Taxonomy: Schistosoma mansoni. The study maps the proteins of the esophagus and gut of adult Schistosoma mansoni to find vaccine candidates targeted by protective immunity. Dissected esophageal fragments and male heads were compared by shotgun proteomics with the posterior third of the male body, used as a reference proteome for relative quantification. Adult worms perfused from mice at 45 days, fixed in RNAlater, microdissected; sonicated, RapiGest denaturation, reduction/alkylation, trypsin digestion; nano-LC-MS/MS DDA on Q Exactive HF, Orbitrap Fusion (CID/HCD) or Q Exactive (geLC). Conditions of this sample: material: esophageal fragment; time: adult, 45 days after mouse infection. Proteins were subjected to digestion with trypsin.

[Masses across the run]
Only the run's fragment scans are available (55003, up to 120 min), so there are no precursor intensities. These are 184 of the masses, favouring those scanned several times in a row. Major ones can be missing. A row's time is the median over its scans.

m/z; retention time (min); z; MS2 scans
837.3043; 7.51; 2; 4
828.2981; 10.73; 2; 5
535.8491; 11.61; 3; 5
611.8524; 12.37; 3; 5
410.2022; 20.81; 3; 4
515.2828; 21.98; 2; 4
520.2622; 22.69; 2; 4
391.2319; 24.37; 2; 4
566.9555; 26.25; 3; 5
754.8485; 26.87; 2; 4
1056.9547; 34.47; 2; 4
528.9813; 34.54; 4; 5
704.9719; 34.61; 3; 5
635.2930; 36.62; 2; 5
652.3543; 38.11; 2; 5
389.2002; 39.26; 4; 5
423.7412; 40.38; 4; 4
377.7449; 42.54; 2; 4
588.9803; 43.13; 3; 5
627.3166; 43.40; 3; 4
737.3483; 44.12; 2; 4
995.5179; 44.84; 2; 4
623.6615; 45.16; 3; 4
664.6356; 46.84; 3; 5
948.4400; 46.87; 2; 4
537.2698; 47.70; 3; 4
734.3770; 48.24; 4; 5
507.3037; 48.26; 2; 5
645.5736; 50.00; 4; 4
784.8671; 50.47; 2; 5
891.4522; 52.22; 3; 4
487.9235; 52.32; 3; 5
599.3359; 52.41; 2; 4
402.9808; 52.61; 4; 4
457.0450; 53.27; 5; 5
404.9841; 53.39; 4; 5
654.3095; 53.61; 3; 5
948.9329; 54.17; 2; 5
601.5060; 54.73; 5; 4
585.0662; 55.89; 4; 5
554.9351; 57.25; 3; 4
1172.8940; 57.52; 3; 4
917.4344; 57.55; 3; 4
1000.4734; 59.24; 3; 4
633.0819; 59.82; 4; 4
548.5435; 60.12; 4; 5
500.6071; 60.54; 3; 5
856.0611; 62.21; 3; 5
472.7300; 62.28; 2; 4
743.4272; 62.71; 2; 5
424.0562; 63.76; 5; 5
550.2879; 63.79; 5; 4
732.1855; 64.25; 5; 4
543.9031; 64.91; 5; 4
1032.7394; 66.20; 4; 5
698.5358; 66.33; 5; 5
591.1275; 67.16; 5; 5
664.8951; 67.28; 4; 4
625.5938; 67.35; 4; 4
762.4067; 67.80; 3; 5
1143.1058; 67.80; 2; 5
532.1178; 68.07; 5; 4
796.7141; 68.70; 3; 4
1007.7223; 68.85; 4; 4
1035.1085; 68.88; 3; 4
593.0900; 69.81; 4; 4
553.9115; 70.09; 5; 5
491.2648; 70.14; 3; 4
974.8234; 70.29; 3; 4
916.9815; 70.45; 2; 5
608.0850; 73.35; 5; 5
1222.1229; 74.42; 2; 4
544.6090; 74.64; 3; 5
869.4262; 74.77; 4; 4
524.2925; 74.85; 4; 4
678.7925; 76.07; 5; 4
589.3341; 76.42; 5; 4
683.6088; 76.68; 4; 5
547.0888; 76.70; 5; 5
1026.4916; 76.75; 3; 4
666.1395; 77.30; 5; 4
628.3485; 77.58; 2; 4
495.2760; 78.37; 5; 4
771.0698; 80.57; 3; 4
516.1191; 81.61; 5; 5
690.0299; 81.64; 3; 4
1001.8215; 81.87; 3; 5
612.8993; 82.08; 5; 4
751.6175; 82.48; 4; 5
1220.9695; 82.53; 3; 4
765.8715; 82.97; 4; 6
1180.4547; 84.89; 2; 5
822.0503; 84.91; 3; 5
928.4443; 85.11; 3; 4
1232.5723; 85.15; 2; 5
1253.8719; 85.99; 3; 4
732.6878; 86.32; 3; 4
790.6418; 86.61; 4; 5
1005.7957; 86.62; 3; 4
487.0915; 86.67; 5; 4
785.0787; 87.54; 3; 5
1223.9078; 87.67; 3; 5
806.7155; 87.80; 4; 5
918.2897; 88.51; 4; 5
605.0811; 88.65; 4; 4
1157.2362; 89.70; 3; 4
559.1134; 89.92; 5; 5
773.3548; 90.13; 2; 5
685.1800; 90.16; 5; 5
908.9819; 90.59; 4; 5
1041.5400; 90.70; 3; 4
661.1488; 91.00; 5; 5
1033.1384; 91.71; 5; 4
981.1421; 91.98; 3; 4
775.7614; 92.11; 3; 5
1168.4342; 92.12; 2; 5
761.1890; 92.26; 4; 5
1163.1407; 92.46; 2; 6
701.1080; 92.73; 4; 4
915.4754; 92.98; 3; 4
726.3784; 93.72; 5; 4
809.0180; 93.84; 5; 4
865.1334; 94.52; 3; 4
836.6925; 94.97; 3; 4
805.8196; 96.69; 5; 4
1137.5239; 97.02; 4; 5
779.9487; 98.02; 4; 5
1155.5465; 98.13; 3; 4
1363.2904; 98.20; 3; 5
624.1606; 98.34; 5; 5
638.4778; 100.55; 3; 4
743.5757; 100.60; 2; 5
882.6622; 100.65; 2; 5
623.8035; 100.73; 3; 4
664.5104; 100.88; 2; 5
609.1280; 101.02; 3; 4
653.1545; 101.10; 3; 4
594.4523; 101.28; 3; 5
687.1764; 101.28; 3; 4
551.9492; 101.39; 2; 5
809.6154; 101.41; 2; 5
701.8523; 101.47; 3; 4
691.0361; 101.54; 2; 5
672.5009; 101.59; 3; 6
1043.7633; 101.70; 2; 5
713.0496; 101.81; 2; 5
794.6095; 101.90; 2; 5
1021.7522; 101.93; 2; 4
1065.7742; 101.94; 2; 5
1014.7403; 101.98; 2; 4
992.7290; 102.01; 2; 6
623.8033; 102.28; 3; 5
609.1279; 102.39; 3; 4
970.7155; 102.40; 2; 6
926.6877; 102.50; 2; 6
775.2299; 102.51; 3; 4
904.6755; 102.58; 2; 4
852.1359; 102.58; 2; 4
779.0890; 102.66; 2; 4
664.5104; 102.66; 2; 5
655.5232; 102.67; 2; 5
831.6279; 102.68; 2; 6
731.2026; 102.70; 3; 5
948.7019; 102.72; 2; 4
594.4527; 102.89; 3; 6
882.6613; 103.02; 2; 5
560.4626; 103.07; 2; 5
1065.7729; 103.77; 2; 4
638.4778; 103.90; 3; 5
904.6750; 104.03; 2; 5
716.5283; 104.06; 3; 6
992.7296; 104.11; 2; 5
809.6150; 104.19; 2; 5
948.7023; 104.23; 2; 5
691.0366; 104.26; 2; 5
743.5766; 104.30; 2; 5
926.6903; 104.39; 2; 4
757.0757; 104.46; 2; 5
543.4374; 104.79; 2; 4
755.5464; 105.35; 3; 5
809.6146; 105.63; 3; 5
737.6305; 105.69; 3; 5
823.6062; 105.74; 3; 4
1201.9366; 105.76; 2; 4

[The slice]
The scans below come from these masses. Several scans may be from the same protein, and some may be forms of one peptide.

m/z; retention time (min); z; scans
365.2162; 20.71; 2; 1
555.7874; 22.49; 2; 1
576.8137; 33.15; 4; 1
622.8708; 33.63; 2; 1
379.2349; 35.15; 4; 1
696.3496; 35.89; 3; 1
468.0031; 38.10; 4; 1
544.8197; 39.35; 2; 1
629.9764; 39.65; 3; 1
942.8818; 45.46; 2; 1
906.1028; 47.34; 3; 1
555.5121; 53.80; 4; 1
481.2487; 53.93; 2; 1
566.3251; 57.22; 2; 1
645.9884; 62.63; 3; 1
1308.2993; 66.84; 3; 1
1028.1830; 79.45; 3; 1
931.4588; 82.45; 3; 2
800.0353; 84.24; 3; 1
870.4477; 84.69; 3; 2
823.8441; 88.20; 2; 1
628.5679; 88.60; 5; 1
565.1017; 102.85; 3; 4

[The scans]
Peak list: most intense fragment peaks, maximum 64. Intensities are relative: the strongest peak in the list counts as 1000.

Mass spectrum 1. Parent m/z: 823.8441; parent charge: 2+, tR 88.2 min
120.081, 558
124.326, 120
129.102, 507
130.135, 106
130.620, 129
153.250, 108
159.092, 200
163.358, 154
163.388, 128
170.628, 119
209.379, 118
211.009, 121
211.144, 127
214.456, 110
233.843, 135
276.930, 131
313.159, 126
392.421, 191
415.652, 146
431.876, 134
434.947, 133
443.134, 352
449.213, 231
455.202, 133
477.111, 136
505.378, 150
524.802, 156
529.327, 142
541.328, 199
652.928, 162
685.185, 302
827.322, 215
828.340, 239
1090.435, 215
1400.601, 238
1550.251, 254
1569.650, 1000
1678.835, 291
Plausible peptides: no confident match

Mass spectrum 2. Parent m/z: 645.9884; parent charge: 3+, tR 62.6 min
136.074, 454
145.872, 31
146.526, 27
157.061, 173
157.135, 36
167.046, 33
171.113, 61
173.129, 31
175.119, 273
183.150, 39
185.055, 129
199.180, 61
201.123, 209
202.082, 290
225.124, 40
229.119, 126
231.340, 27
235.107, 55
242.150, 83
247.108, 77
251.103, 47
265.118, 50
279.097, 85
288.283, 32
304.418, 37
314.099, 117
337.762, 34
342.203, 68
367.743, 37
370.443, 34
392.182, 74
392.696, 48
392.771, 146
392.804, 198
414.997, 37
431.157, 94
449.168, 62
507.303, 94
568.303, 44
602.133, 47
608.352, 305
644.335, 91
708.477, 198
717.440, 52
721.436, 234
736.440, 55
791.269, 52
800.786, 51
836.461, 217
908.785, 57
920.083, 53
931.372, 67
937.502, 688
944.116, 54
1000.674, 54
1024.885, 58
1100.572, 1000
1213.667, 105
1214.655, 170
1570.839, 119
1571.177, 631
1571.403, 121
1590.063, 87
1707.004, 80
Plausible peptides: no peptide assigned

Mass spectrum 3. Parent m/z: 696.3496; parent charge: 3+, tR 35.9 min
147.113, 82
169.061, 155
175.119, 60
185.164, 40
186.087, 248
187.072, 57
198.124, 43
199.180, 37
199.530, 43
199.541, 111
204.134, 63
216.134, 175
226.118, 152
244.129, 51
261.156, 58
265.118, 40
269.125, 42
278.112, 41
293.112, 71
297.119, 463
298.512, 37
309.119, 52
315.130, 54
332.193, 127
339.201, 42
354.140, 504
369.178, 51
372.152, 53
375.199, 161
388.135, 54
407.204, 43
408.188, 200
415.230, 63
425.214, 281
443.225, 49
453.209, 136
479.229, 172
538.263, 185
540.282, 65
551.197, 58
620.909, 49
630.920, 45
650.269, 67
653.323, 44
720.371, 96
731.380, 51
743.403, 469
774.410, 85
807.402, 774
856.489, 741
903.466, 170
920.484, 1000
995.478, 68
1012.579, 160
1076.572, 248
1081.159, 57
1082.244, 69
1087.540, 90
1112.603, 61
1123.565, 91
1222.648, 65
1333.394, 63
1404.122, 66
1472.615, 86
Plausible peptides:
  SKYEEEVVKNTEIYNNK - 0.90
Source protein: Tubulin-specific chaperone A (A0A3Q0KCZ4)
Interpreted peaks:
147.113,y1
198.124,b2-H2O
216.134,b2
244.129,y2-NH3
261.156,y2
375.199,y3
538.263,y4
995.478,y8
1123.565,y9
1222.648,y10

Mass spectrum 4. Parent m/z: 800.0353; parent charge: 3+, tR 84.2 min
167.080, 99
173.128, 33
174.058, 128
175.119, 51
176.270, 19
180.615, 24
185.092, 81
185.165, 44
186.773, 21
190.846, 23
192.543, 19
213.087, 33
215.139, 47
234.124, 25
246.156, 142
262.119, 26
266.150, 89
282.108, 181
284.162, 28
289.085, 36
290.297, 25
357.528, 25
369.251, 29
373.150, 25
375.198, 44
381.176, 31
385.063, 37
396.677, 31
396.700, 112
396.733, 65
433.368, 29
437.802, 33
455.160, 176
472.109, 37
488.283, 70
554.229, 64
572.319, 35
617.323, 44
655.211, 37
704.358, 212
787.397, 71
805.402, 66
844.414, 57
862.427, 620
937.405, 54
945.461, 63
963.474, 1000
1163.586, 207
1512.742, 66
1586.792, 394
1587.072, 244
Plausible peptides:
  [Acetyl]-MDPSVIENFC[Carbamidomethyl]SITGTSEIEAR - 0.99
Source protein: NSFL1 cofactor p47 (G4VAK6)
Interpreted peaks:
167.080,int PS-H2O
174.058,b1
175.119,y1
185.092,int PS
213.087,int DP
215.139,int IT
234.124,int NF-CO
246.156,y2
262.119,int NF
266.150,int PSV-H2O
284.162,int PSV
289.085,b2
375.198,y3
455.160,b4-H2O
488.283,y4
554.229,b5-H2O
617.323,y5
704.358,y6
787.397,y7-H2O
805.402,y7
844.414,y8-H2O
862.427,y8
945.461,y9-H2O
963.474,y9
1163.586,y11

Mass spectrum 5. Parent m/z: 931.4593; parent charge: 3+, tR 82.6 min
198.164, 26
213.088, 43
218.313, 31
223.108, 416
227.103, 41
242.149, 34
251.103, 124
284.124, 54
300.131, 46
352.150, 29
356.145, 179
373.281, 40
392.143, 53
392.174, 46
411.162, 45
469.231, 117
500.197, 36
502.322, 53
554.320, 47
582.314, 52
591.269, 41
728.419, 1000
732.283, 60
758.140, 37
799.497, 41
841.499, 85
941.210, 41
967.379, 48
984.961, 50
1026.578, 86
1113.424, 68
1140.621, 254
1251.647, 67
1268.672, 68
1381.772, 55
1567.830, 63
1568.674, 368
Plausible peptides:
  SYTDPDASEFLNAIQNGQIPEELLK - 0.90
Source protein: NSFL1 cofactor p47 (G4VAK6)
Interpreted peaks:
213.088,int DP
223.108,a2
227.103,int PE
242.149,int IQ
251.103,b2
284.124,int PDA
300.131,int QNG
352.150,b3
356.145,int PEE
373.281,y3
469.231,int IPEE
500.197,int PDASE
502.322,y4
582.314,int PEELL
728.419,y6
732.283,b7-H2O
841.499,y7
1026.578,y9
1113.424,b10
1140.621,y10
1251.647,y11-NH3
1268.672,y11
1381.772,y12

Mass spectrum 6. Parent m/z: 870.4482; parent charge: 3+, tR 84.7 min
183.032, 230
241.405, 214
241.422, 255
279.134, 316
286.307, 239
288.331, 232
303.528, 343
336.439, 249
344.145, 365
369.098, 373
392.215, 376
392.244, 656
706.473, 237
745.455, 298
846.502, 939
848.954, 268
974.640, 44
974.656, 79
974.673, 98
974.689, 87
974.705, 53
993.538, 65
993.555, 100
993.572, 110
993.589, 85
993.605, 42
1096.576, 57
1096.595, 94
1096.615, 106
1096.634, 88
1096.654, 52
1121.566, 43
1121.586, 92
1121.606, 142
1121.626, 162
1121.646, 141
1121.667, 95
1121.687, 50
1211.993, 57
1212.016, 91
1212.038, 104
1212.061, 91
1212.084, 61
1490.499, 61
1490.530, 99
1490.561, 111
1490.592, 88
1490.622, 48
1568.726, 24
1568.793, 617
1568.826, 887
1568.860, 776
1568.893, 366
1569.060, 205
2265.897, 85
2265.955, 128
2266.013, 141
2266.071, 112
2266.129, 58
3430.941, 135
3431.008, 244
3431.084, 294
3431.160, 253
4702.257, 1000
Plausible peptides:
  VDEITDGISQSLTEQFTTVASIVR - 0.60
Source protein: Circulating cathodic antigen (O02197), if the peptide is right
Interpreted peaks:
344.145,b3
745.455,y7
846.502,y8
993.572,y9
1121.626,y10

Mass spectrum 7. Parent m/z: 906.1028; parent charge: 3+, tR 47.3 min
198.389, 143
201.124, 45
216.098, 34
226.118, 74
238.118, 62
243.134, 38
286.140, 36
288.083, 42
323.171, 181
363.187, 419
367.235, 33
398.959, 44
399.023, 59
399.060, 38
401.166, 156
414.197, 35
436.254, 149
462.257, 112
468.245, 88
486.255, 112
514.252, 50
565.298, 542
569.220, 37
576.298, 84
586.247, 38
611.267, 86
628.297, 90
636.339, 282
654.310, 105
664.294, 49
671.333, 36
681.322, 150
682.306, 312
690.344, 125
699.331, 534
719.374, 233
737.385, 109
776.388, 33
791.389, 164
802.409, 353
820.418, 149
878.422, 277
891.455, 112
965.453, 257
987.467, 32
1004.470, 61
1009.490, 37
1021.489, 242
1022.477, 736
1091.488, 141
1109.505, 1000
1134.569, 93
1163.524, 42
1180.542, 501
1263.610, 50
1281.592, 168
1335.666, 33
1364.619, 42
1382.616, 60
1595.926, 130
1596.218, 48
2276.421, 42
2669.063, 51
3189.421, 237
Plausible peptides:
  LGDDLNAPPQLEATTASGSSTNNVSEK - 0.99
Source protein: NSFL1 cofactor p47 (G4VAK6)
Interpreted peaks:
216.098,int TN
226.118,int PQ
243.134,int LE
286.140,b3
288.083,int GDD
323.171,int PPQ
363.187,y3
401.166,b4
414.197,int DLNA
436.254,int PPQL
462.257,y4
468.245,int PQLE
486.255,a5
514.252,b5
565.298,int PPQLE
576.298,y5
611.267,b6-NH3
628.297,b6
636.339,int PPQLEA
671.333,a7
681.322,b7-H2O
682.306,b7-NH3
690.344,y6
699.331,b7
791.389,y7
878.422,y8
965.453,y9
1004.470,b10-NH3
1009.490,y20 2+
1021.489,b10
1022.477,y10
1091.488,y11-H2O
1109.505,y11
1134.569,b11
1163.524,y12-NH3
1180.542,y12
1263.610,b12
1281.592,y13
1364.619,y14-H2O

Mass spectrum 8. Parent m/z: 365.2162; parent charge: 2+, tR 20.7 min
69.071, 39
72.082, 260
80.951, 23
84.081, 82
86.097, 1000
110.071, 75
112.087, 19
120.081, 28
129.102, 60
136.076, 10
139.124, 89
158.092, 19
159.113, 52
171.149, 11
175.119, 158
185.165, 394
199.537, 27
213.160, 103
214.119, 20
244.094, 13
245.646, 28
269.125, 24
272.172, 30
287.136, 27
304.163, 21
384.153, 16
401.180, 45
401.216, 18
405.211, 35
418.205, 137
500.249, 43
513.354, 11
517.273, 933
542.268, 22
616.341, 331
Plausible peptides:
  LVVGDAR - 0.75
Source protein: Rab-gap/tbc-related (A0A3Q0KL56), if the peptide is right
Interpreted peaks:
72.082,Imm-V
86.097,Imm-L/I
112.087,Imm-R-NH3
158.092,y1-NH3
175.119,y1
185.165,a2
213.160,b2
244.094,int GDA
401.180,y4-NH3
418.205,y4
500.249,y5-NH3
517.273,y5
616.341,y6

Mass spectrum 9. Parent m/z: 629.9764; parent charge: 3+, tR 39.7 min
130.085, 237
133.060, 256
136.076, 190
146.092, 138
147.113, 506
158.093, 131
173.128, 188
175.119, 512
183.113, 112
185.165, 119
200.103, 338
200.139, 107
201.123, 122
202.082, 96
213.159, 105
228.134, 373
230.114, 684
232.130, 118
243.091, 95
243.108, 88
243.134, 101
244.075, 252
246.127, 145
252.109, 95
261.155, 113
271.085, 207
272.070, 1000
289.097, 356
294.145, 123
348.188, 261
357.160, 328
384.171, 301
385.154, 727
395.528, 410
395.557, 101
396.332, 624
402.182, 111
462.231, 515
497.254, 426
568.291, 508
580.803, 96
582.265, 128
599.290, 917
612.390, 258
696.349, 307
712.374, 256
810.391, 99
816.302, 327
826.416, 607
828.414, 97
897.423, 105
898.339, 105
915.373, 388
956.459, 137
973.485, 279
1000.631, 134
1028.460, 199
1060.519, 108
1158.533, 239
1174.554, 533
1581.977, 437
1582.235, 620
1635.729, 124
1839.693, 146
Plausible peptides:
  QC[Carbamidomethyl]ILAQNSFNLHNSNK - 0.99
Source protein: Sec31-related protein (A0A3Q0KVF0)
Interpreted peaks:
130.085,y1-NH3
147.113,y1
200.103,int AQ
200.139,int NL-CO
202.082,int NS
228.134,int NL
243.108,int QN
252.109,int HN
261.155,y2
271.085,b2-H2O
272.070,b2-NH3
289.097,b2
348.188,y3
384.171,b3-H2O
385.154,b3-NH3
402.182,b3
462.231,y4
497.254,b4-H2O
568.291,b5-H2O
582.265,y5-NH3
599.290,y5
696.349,b6-H2O
712.374,y6
810.391,b7-H2O
826.416,y7
897.423,b8-H2O
956.459,y8-NH3
973.485,y8
1060.519,y9
1158.533,b10-H2O
1174.554,y10

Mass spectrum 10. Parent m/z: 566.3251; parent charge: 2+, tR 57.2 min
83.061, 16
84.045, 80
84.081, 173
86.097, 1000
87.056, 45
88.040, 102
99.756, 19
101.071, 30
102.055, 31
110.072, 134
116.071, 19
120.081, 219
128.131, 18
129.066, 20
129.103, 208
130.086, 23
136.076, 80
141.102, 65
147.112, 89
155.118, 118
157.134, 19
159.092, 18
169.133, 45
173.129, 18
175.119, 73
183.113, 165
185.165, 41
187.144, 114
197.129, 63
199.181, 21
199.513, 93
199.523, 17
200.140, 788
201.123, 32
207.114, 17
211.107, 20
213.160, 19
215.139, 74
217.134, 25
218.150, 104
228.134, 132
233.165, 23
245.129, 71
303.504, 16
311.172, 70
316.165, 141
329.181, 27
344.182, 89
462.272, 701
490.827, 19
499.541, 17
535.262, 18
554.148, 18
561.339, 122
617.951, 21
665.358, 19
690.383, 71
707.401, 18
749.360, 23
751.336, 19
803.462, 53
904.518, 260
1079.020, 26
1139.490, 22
Plausible peptides:
  NITIEVPFAK - 0.99
Source protein: TIP41-like protein (G4VTL9)
Interpreted peaks:
84.045,Imm-E-H2O
84.081,Imm-K-NH3
86.097,Imm-L/I
87.056,a1
102.055,Imm-E
120.081,Imm-F
129.103,y1-H2O
130.086,y1-NH3
147.112,y1
169.133,int VP-CO
187.144,int IT-CO
197.129,int VP
200.140,a2
201.123,y2-NH3
211.107,b2-NH3
215.139,int IT
217.134,int PF-CO
218.150,y2
228.134,b2
245.129,int PF
311.172,b3-H2O
316.165,int PFA
329.181,b3
344.182,int TIE
462.272,y4
561.339,y5
690.383,y6
803.462,y7
904.518,y8

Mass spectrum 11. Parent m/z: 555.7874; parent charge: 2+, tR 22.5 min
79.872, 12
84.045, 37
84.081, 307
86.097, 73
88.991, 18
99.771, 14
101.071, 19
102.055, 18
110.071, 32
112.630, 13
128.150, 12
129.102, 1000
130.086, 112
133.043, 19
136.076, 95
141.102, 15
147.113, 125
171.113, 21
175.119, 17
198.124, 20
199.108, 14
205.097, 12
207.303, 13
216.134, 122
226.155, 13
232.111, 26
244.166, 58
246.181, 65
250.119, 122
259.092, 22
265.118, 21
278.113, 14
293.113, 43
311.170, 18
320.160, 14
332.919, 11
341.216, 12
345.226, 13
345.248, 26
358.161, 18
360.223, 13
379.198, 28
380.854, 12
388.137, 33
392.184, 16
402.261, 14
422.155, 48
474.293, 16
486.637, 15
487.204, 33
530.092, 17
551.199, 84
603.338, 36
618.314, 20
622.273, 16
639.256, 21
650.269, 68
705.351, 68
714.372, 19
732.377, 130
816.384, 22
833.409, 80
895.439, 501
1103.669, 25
Compared with scan 3, this peptide measures about 976.47 Da lighter. Shared peaks include scan 3's b2 and y1. Shifted by that mass: that scan's y10 to 246.181 (y2 here).
Plausible peptides:
  SKYEEEVVK - 0.99
Source protein: Tubulin-specific chaperone A (A0A3Q0KCZ4)
Interpreted peaks:
84.045,Imm-E-H2O
84.081,Imm-K-NH3
102.055,Imm-E
129.102,y1-H2O
130.086,y1-NH3
136.076,Imm-Y
147.113,y1
198.124,b2-H2O
199.108,b2-NH3
216.134,b2
246.181,y2
345.248,y3
358.161,int EEV
379.198,b3
388.137,int EEE
422.155,int YEE
474.293,y4
487.204,int EEEV
551.199,int YEEE
603.338,y5
714.372,y6-H2O
732.377,y6
895.439,y7

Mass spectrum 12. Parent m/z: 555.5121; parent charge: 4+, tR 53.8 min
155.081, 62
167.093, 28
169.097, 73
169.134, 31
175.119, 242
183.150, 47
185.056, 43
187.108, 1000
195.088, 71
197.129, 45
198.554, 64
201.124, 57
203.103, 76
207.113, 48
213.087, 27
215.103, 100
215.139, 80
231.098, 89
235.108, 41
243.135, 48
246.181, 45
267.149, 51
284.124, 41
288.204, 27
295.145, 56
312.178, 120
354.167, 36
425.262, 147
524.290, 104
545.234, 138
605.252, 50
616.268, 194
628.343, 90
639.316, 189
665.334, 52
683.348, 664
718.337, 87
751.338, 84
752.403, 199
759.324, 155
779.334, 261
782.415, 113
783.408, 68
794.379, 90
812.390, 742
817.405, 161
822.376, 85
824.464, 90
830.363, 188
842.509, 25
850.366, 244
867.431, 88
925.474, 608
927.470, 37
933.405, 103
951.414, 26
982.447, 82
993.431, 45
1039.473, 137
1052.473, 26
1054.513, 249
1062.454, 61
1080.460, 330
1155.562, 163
Plausible peptides:
  DVTDRGDAYATELEEELHR - 0.99
Source protein: Circulating cathodic antigen (O02197)
Interpreted peaks:
175.119,y1
187.108,a2
201.124,int VT
203.103,int TE-CO
207.113,int AY-CO
213.087,int TE-H2O
215.103,b2
215.139,int EL-CO
231.098,int TE
235.108,int AY
243.135,int EL
312.178,y2
425.262,y3
665.334,y5-H2O
683.348,y5
759.324,b7
794.379,y6-H2O
812.390,y6
830.363,b8
925.474,y7
993.431,b9
1054.513,y8
1155.562,y9

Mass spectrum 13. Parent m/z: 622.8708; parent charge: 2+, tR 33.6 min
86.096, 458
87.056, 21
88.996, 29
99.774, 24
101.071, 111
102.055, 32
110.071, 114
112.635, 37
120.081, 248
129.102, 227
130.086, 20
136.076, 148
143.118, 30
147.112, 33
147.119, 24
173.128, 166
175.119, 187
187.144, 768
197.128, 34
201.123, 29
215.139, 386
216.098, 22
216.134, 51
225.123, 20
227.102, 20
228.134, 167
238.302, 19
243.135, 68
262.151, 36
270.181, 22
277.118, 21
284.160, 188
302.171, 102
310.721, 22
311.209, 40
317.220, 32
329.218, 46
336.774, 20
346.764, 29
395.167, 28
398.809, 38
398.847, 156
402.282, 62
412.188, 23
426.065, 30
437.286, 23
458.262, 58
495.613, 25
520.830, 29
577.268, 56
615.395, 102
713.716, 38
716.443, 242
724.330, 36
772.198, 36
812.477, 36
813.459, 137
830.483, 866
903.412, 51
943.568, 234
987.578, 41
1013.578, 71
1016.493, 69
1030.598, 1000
Plausible peptides:
  TLSINTNVVKR - 0.99
Source protein: Tubulin-specific chaperone A (A0A3Q0KCZ4)
Interpreted peaks:
86.096,Imm-L/I
87.056,Imm-N
173.128,int LS-CO
175.119,y1
187.144,a2
197.128,b2-H2O
201.123,int LS
215.139,b2
216.098,int NT
228.134,int IN
284.160,b3-H2O
302.171,b3
402.282,y3
615.395,y5
716.443,y6
812.477,y7-H2O
813.459,y7-NH3
830.483,y7
943.568,y8
1013.578,y9-NH3
1030.598,y9

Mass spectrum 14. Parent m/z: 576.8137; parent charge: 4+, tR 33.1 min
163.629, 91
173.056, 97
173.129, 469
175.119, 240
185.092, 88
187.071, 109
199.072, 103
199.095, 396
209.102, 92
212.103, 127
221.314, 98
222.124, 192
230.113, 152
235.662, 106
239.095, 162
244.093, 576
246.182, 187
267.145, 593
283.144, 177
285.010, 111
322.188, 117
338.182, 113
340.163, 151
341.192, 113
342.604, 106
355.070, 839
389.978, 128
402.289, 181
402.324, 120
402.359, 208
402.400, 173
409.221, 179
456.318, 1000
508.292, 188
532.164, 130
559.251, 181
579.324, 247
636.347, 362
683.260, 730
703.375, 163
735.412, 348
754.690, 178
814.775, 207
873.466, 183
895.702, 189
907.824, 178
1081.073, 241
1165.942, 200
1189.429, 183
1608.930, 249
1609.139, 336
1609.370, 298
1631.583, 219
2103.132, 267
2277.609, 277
Plausible peptides: unknown

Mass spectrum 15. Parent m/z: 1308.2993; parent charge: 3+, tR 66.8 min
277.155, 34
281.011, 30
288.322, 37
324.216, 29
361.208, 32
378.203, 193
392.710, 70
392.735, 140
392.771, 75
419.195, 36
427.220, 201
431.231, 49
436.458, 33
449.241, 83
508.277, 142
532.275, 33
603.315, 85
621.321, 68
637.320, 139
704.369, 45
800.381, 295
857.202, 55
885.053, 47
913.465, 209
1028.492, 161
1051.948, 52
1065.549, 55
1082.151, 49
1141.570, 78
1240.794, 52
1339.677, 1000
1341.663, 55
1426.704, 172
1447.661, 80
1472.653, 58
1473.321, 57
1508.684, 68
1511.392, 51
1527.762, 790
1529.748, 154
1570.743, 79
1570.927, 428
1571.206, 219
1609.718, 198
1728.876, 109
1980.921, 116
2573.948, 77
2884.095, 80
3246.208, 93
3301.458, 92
Plausible peptides:
  TYLATATAEDDREATGSNINTSITSPTLDIYEFDVK - 0.90
Source protein: Sec31-related protein (A0A3Q0KVF0)
Interpreted peaks:
277.155,int YL
361.208,y3
378.203,b3
427.220,int PTLD
431.231,b4-H2O
449.241,b4
508.277,y4
532.275,b5-H2O
603.315,b6-H2O
621.321,b6
637.320,y5
704.369,b7-H2O
800.381,y6
913.465,y7
1028.492,y8
1141.570,y9
1339.677,y11
1426.704,y12
1508.684,b14
1527.762,y13
1609.718,b15
1980.921,b19

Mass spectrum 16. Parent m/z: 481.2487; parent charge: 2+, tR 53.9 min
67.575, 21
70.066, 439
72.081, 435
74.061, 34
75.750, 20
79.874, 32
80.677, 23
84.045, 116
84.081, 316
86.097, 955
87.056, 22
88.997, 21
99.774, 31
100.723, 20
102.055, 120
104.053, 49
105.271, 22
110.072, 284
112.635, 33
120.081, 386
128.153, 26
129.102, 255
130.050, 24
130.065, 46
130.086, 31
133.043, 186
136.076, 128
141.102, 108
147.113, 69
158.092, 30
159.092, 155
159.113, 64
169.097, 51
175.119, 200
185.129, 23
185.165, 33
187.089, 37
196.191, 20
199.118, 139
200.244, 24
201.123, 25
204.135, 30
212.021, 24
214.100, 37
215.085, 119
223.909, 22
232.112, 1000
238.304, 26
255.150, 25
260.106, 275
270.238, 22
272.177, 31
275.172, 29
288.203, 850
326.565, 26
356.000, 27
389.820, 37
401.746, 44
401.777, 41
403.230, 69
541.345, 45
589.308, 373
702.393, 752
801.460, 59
Plausible peptides:
  C[Carbamidomethyl]VIWDLR - 0.99
Source protein: Sec31-related protein (A0A3Q0KVF0)
Interpreted peaks:
72.081,Imm-V
86.097,Imm-L/I
133.043,a1
158.092,y1-NH3
159.092,Imm-W
175.119,y1
232.112,a2
260.106,b2
288.203,y2
403.230,y3
589.308,y4
702.393,y5
801.460,y6

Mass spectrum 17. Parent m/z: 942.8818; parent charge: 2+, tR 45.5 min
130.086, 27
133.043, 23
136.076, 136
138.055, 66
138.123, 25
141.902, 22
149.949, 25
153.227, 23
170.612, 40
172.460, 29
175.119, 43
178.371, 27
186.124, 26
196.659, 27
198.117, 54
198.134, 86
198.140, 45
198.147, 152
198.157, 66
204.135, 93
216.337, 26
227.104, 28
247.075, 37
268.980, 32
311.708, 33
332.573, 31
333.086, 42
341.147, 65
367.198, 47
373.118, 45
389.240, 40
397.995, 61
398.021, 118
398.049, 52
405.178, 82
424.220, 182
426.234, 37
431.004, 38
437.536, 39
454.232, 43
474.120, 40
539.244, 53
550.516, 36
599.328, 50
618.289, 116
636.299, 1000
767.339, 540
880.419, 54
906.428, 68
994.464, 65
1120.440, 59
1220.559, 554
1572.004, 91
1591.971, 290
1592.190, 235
Plausible peptides:
  MDGC[Carbamidomethyl]NSPENIMPDGYGK - 0.99
Source protein: Alpha-galactosidase (NAGAL, G4VLE3)
Interpreted peaks:
130.086,y1-NH3
133.043,Imm-C(cam)
136.076,Imm-Y
186.124,y2-H2O
204.135,y2
227.104,int PE
247.075,b2
333.086,int DGC[Carbamidomethyl]
341.147,int PEN
367.198,y3
424.220,y4
454.232,int PENI
539.244,y5
618.289,y6-H2O
636.299,y6
767.339,y7
880.419,y8
994.464,y9
1220.559,y11

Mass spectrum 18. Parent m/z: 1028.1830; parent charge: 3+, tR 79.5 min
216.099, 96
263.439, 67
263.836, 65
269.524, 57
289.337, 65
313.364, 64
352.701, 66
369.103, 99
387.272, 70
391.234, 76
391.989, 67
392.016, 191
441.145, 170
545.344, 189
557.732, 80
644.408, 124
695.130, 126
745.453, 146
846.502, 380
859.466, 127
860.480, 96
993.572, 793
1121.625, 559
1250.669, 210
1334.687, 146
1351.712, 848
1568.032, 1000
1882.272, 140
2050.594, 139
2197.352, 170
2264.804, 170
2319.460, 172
Plausible peptides:
  SNSGKVDEITDGISQSLTEQFTTVASIVR - 0.90
Source protein: Circulating cathodic antigen (O02197)
Interpreted peaks:
216.099,int SQ
387.272,y3
545.344,y5
644.408,y6
745.453,y7
846.502,y8
993.572,y9
1121.625,y10
1250.669,y11
1334.687,y12-NH3
1351.712,y12

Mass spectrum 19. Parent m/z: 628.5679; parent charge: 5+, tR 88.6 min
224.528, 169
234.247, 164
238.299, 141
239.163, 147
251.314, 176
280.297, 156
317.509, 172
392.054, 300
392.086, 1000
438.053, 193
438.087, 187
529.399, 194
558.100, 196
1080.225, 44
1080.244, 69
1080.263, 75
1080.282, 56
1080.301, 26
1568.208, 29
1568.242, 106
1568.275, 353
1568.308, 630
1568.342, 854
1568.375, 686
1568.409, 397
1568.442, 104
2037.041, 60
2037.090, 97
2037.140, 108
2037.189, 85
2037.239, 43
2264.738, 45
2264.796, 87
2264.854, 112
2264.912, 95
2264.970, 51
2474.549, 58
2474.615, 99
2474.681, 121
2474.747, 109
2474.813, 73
Plausible peptides: none found

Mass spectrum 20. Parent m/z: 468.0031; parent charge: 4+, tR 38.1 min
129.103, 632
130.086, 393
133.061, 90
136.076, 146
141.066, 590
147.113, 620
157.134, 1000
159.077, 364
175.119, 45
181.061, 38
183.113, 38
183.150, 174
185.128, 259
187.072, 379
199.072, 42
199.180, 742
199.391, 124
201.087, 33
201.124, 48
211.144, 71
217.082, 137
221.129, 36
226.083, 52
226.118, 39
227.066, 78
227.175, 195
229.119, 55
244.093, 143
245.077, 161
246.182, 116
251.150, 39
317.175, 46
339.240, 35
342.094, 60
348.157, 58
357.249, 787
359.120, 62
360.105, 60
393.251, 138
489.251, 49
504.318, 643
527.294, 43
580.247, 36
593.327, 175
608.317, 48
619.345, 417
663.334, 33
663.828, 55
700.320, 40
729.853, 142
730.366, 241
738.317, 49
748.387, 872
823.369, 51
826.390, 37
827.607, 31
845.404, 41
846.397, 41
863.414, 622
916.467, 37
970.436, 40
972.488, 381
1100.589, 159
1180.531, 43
Plausible peptides:
  LLAIDQDKGGHQAEFVK - 0.99
Source protein: Alpha-galactosidase (NAGAL, G4VLE3)
Interpreted peaks:
129.103,y1-H2O
130.086,y1-NH3
147.113,y1
199.180,a2
227.175,b2
246.182,y2
348.157,int AEF
359.120,int DQD
393.251,y3
593.327,y5
608.317,y11 2+
663.334,y12-H2O 2+
663.828,y12-NH3 2+
729.853,y13 2+
730.366,b14-NH3 2+
972.488,y9
1100.589,y10
Probable co-eluting peptide: ADEDFPIK, 2+, precursor 467.73. Ions: b2 187.072, y3 357.249, y4 504.318, y5 619.345, y6 748.387, y7 863.414

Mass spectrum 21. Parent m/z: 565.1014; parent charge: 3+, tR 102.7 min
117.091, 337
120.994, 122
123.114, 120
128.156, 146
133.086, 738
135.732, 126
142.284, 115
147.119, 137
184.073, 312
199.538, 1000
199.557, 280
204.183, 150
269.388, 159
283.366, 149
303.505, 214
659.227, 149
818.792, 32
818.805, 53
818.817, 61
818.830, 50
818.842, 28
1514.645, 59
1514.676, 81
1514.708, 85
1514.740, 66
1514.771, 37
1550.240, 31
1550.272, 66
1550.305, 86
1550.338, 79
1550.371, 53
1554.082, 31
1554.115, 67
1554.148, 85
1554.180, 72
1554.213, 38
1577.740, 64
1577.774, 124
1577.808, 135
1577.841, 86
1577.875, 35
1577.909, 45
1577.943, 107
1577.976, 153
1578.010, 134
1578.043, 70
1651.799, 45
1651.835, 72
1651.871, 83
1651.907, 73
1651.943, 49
Plausible peptides: unassigned

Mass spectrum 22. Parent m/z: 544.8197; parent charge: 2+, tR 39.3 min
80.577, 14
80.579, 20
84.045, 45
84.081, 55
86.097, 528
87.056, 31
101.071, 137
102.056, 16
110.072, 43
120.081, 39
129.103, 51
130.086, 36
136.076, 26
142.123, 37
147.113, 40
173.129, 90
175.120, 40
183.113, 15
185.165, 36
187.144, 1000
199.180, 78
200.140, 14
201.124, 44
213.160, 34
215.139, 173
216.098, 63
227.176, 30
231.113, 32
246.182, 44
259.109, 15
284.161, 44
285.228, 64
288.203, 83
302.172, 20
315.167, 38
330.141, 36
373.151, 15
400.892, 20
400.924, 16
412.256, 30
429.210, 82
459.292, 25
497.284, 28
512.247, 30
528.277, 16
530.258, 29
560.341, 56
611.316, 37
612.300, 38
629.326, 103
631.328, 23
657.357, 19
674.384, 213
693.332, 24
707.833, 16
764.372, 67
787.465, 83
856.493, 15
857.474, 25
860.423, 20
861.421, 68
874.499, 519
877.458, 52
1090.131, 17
Relative to scan 13, this peptide measures about 156.10 Da lighter. Shared peaks include scan 13's b2 and b3. Shifted by that mass: scan 13's y3 to 246.182 (y2 here), y5 to 459.292 (y4 here), y6 to 560.341 (y5 here), y7 to 674.384 (y6 here), y8 to 787.465 (y7 here).
Plausible peptides:
  TLSINTNVVK - 0.99
Source protein: Tubulin-specific chaperone A (A0A3Q0KCZ4)
Interpreted peaks:
84.081,Imm-K-NH3
86.097,Imm-L/I
87.056,Imm-N
129.103,y1-H2O
130.086,y1-NH3
147.113,y1
173.129,int LS-CO
183.113,int LS-H2O
187.144,a2
201.124,int LS
215.139,b2
216.098,int NT
246.182,y2
284.161,b3-H2O
302.172,b3
315.167,int SIN
330.141,int NTN
429.210,int NTNV
459.292,y4
560.341,y5
657.357,y6-NH3
674.384,y6
787.465,y7
856.493,y8-H2O
857.474,y8-NH3
874.499,y8

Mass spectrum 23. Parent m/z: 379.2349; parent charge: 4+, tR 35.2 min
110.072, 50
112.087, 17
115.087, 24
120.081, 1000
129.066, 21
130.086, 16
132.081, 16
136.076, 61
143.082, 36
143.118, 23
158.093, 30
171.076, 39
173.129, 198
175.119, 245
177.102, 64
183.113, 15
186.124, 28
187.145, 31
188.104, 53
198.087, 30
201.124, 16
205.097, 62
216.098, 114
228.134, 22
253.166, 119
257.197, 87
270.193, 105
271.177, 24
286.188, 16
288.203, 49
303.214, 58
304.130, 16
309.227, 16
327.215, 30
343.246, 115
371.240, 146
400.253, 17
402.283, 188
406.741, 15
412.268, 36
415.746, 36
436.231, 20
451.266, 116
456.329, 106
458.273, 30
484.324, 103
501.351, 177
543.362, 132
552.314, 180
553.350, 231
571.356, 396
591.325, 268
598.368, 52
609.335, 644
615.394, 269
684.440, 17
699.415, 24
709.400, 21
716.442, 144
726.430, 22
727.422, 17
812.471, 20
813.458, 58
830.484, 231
Compared with scan 13, this peptide measures about 269.18 Da heavier. Shared peaks include scan 13's y1, y3, y5, y6 and y7. Moved by the same mass: that scan's b2 to 484.324 (b4 here), b3 to 571.356 (b5 here).
Plausible peptides:
  LRTLSINTNVVKR - 0.99
Source protein: Tubulin-specific chaperone A (A0A3Q0KCZ4)
Interpreted peaks:
112.087,Imm-R-NH3
158.093,y1-NH3
173.129,int LS-CO
175.119,y1
183.113,int LS-H2O
186.124,b3 2+
188.104,int NT-CO
198.087,int NT-H2O
201.124,int LS
216.098,int NT
228.134,int IN
253.166,b2-NH3
270.193,b2
286.188,y2-NH3
303.214,y2
343.246,a3
371.240,b3
402.283,y3
406.741,y7-H2O 2+
415.746,y7 2+
456.329,a4
458.273,int RTLS
484.324,b4
501.351,y4
543.362,a5
553.350,b5-H2O
571.356,b5
598.368,y5-NH3
615.394,y5
684.440,b6
699.415,y6-NH3
716.442,y6
812.471,y7-H2O
813.458,y7-NH3
830.484,y7

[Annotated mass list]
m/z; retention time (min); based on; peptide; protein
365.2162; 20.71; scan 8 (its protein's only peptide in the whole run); LVVGDAR (uncertain); Rab-gap/tbc-related (A0A3Q0KL56), if the peptide is right (rests on one peptide)
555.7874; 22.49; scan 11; SKYEEEVVK; Tubulin-specific chaperone A (A0A3Q0KCZ4)
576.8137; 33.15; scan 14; unknown; -
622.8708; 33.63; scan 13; TLSINTNVVKR; Tubulin-specific chaperone A (A0A3Q0KCZ4)
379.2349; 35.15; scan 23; LRTLSINTNVVKR; Tubulin-specific chaperone A (A0A3Q0KCZ4)
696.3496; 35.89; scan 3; SKYEEEVVKNTEIYNNK; Tubulin-specific chaperone A (A0A3Q0KCZ4)
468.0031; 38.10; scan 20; LLAIDQDKGGHQAEFVK; NAGAL
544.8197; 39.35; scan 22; TLSINTNVVK; Tubulin-specific chaperone A (A0A3Q0KCZ4)
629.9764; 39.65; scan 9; QC[Carbamidomethyl]ILAQNSFNLHNSNK; Sec31-related protein (A0A3Q0KVF0)
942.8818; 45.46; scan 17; MDGC[Carbamidomethyl]NSPENIMPDGYGK; NAGAL
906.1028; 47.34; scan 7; LGDDLNAPPQLEATTASGSSTNNVSEK; NSFL1 cofactor p47 (G4VAK6)
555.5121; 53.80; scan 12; DVTDRGDAYATELEEELHR; Circulating cathodic antigen (O02197)
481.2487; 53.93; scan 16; C[Carbamidomethyl]VIWDLR; Sec31-related protein (A0A3Q0KVF0)
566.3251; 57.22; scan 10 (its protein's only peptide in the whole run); NITIEVPFAK; TIP41-like protein (G4VTL9) (rests on one peptide)
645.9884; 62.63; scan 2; unknown; -
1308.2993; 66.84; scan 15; TYLATATAEDDREATGSNINTSITSPTLDIYEFDVK; Sec31-related protein (A0A3Q0KVF0)
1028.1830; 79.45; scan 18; SNSGKVDEITDGISQSLTEQFTTVASIVR; Circulating cathodic antigen (O02197)
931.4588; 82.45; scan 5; SYTDPDASEFLNAIQNGQIPEELLK; NSFL1 cofactor p47 (G4VAK6)
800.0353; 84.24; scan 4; [Acetyl]-MDPSVIENFC[Carbamidomethyl]SITGTSEIEAR; NSFL1 cofactor p47 (G4VAK6)
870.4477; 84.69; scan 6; VDEITDGISQSLTEQFTTVASIVR (uncertain); Circulating cathodic antigen (O02197), if the peptide is right
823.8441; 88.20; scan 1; unknown; -
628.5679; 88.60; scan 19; unknown; -
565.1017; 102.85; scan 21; probably an ethoxylated polymer, one of a series with steps of C2H4O; -

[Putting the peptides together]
- Scans 3, 11, 13, 22 and 23: 5 peptides of Tubulin-specific chaperone A (A0A3Q0KCZ4). These scans cover residues 6-18 and 24-40 of its 109 residues.
- Scans 4, 5 and 7: 3 peptides of NSFL1 cofactor p47 (G4VAK6). These scans cover residues 1-21, 179-205 and 225-249 of its 394 residues.
- Scans 9, 15 and 16: 3 peptides of Sec31-related protein (A0A3Q0KVF0). These scans cover residues 22-57, 251-257 and 496-511 of its 1806 residues.
- Scans 12 and 18: 2 peptides of Circulating cathodic antigen (O02197). These scans cover residues 171-218 of its 347 residues. Scan 6 may belong here too.
- Scans 17 and 20: 2 peptides of Alpha-galactosidase (NAGAL, G4VLE3). These scans cover residues 135-151 and 284-300 of its 408 residues.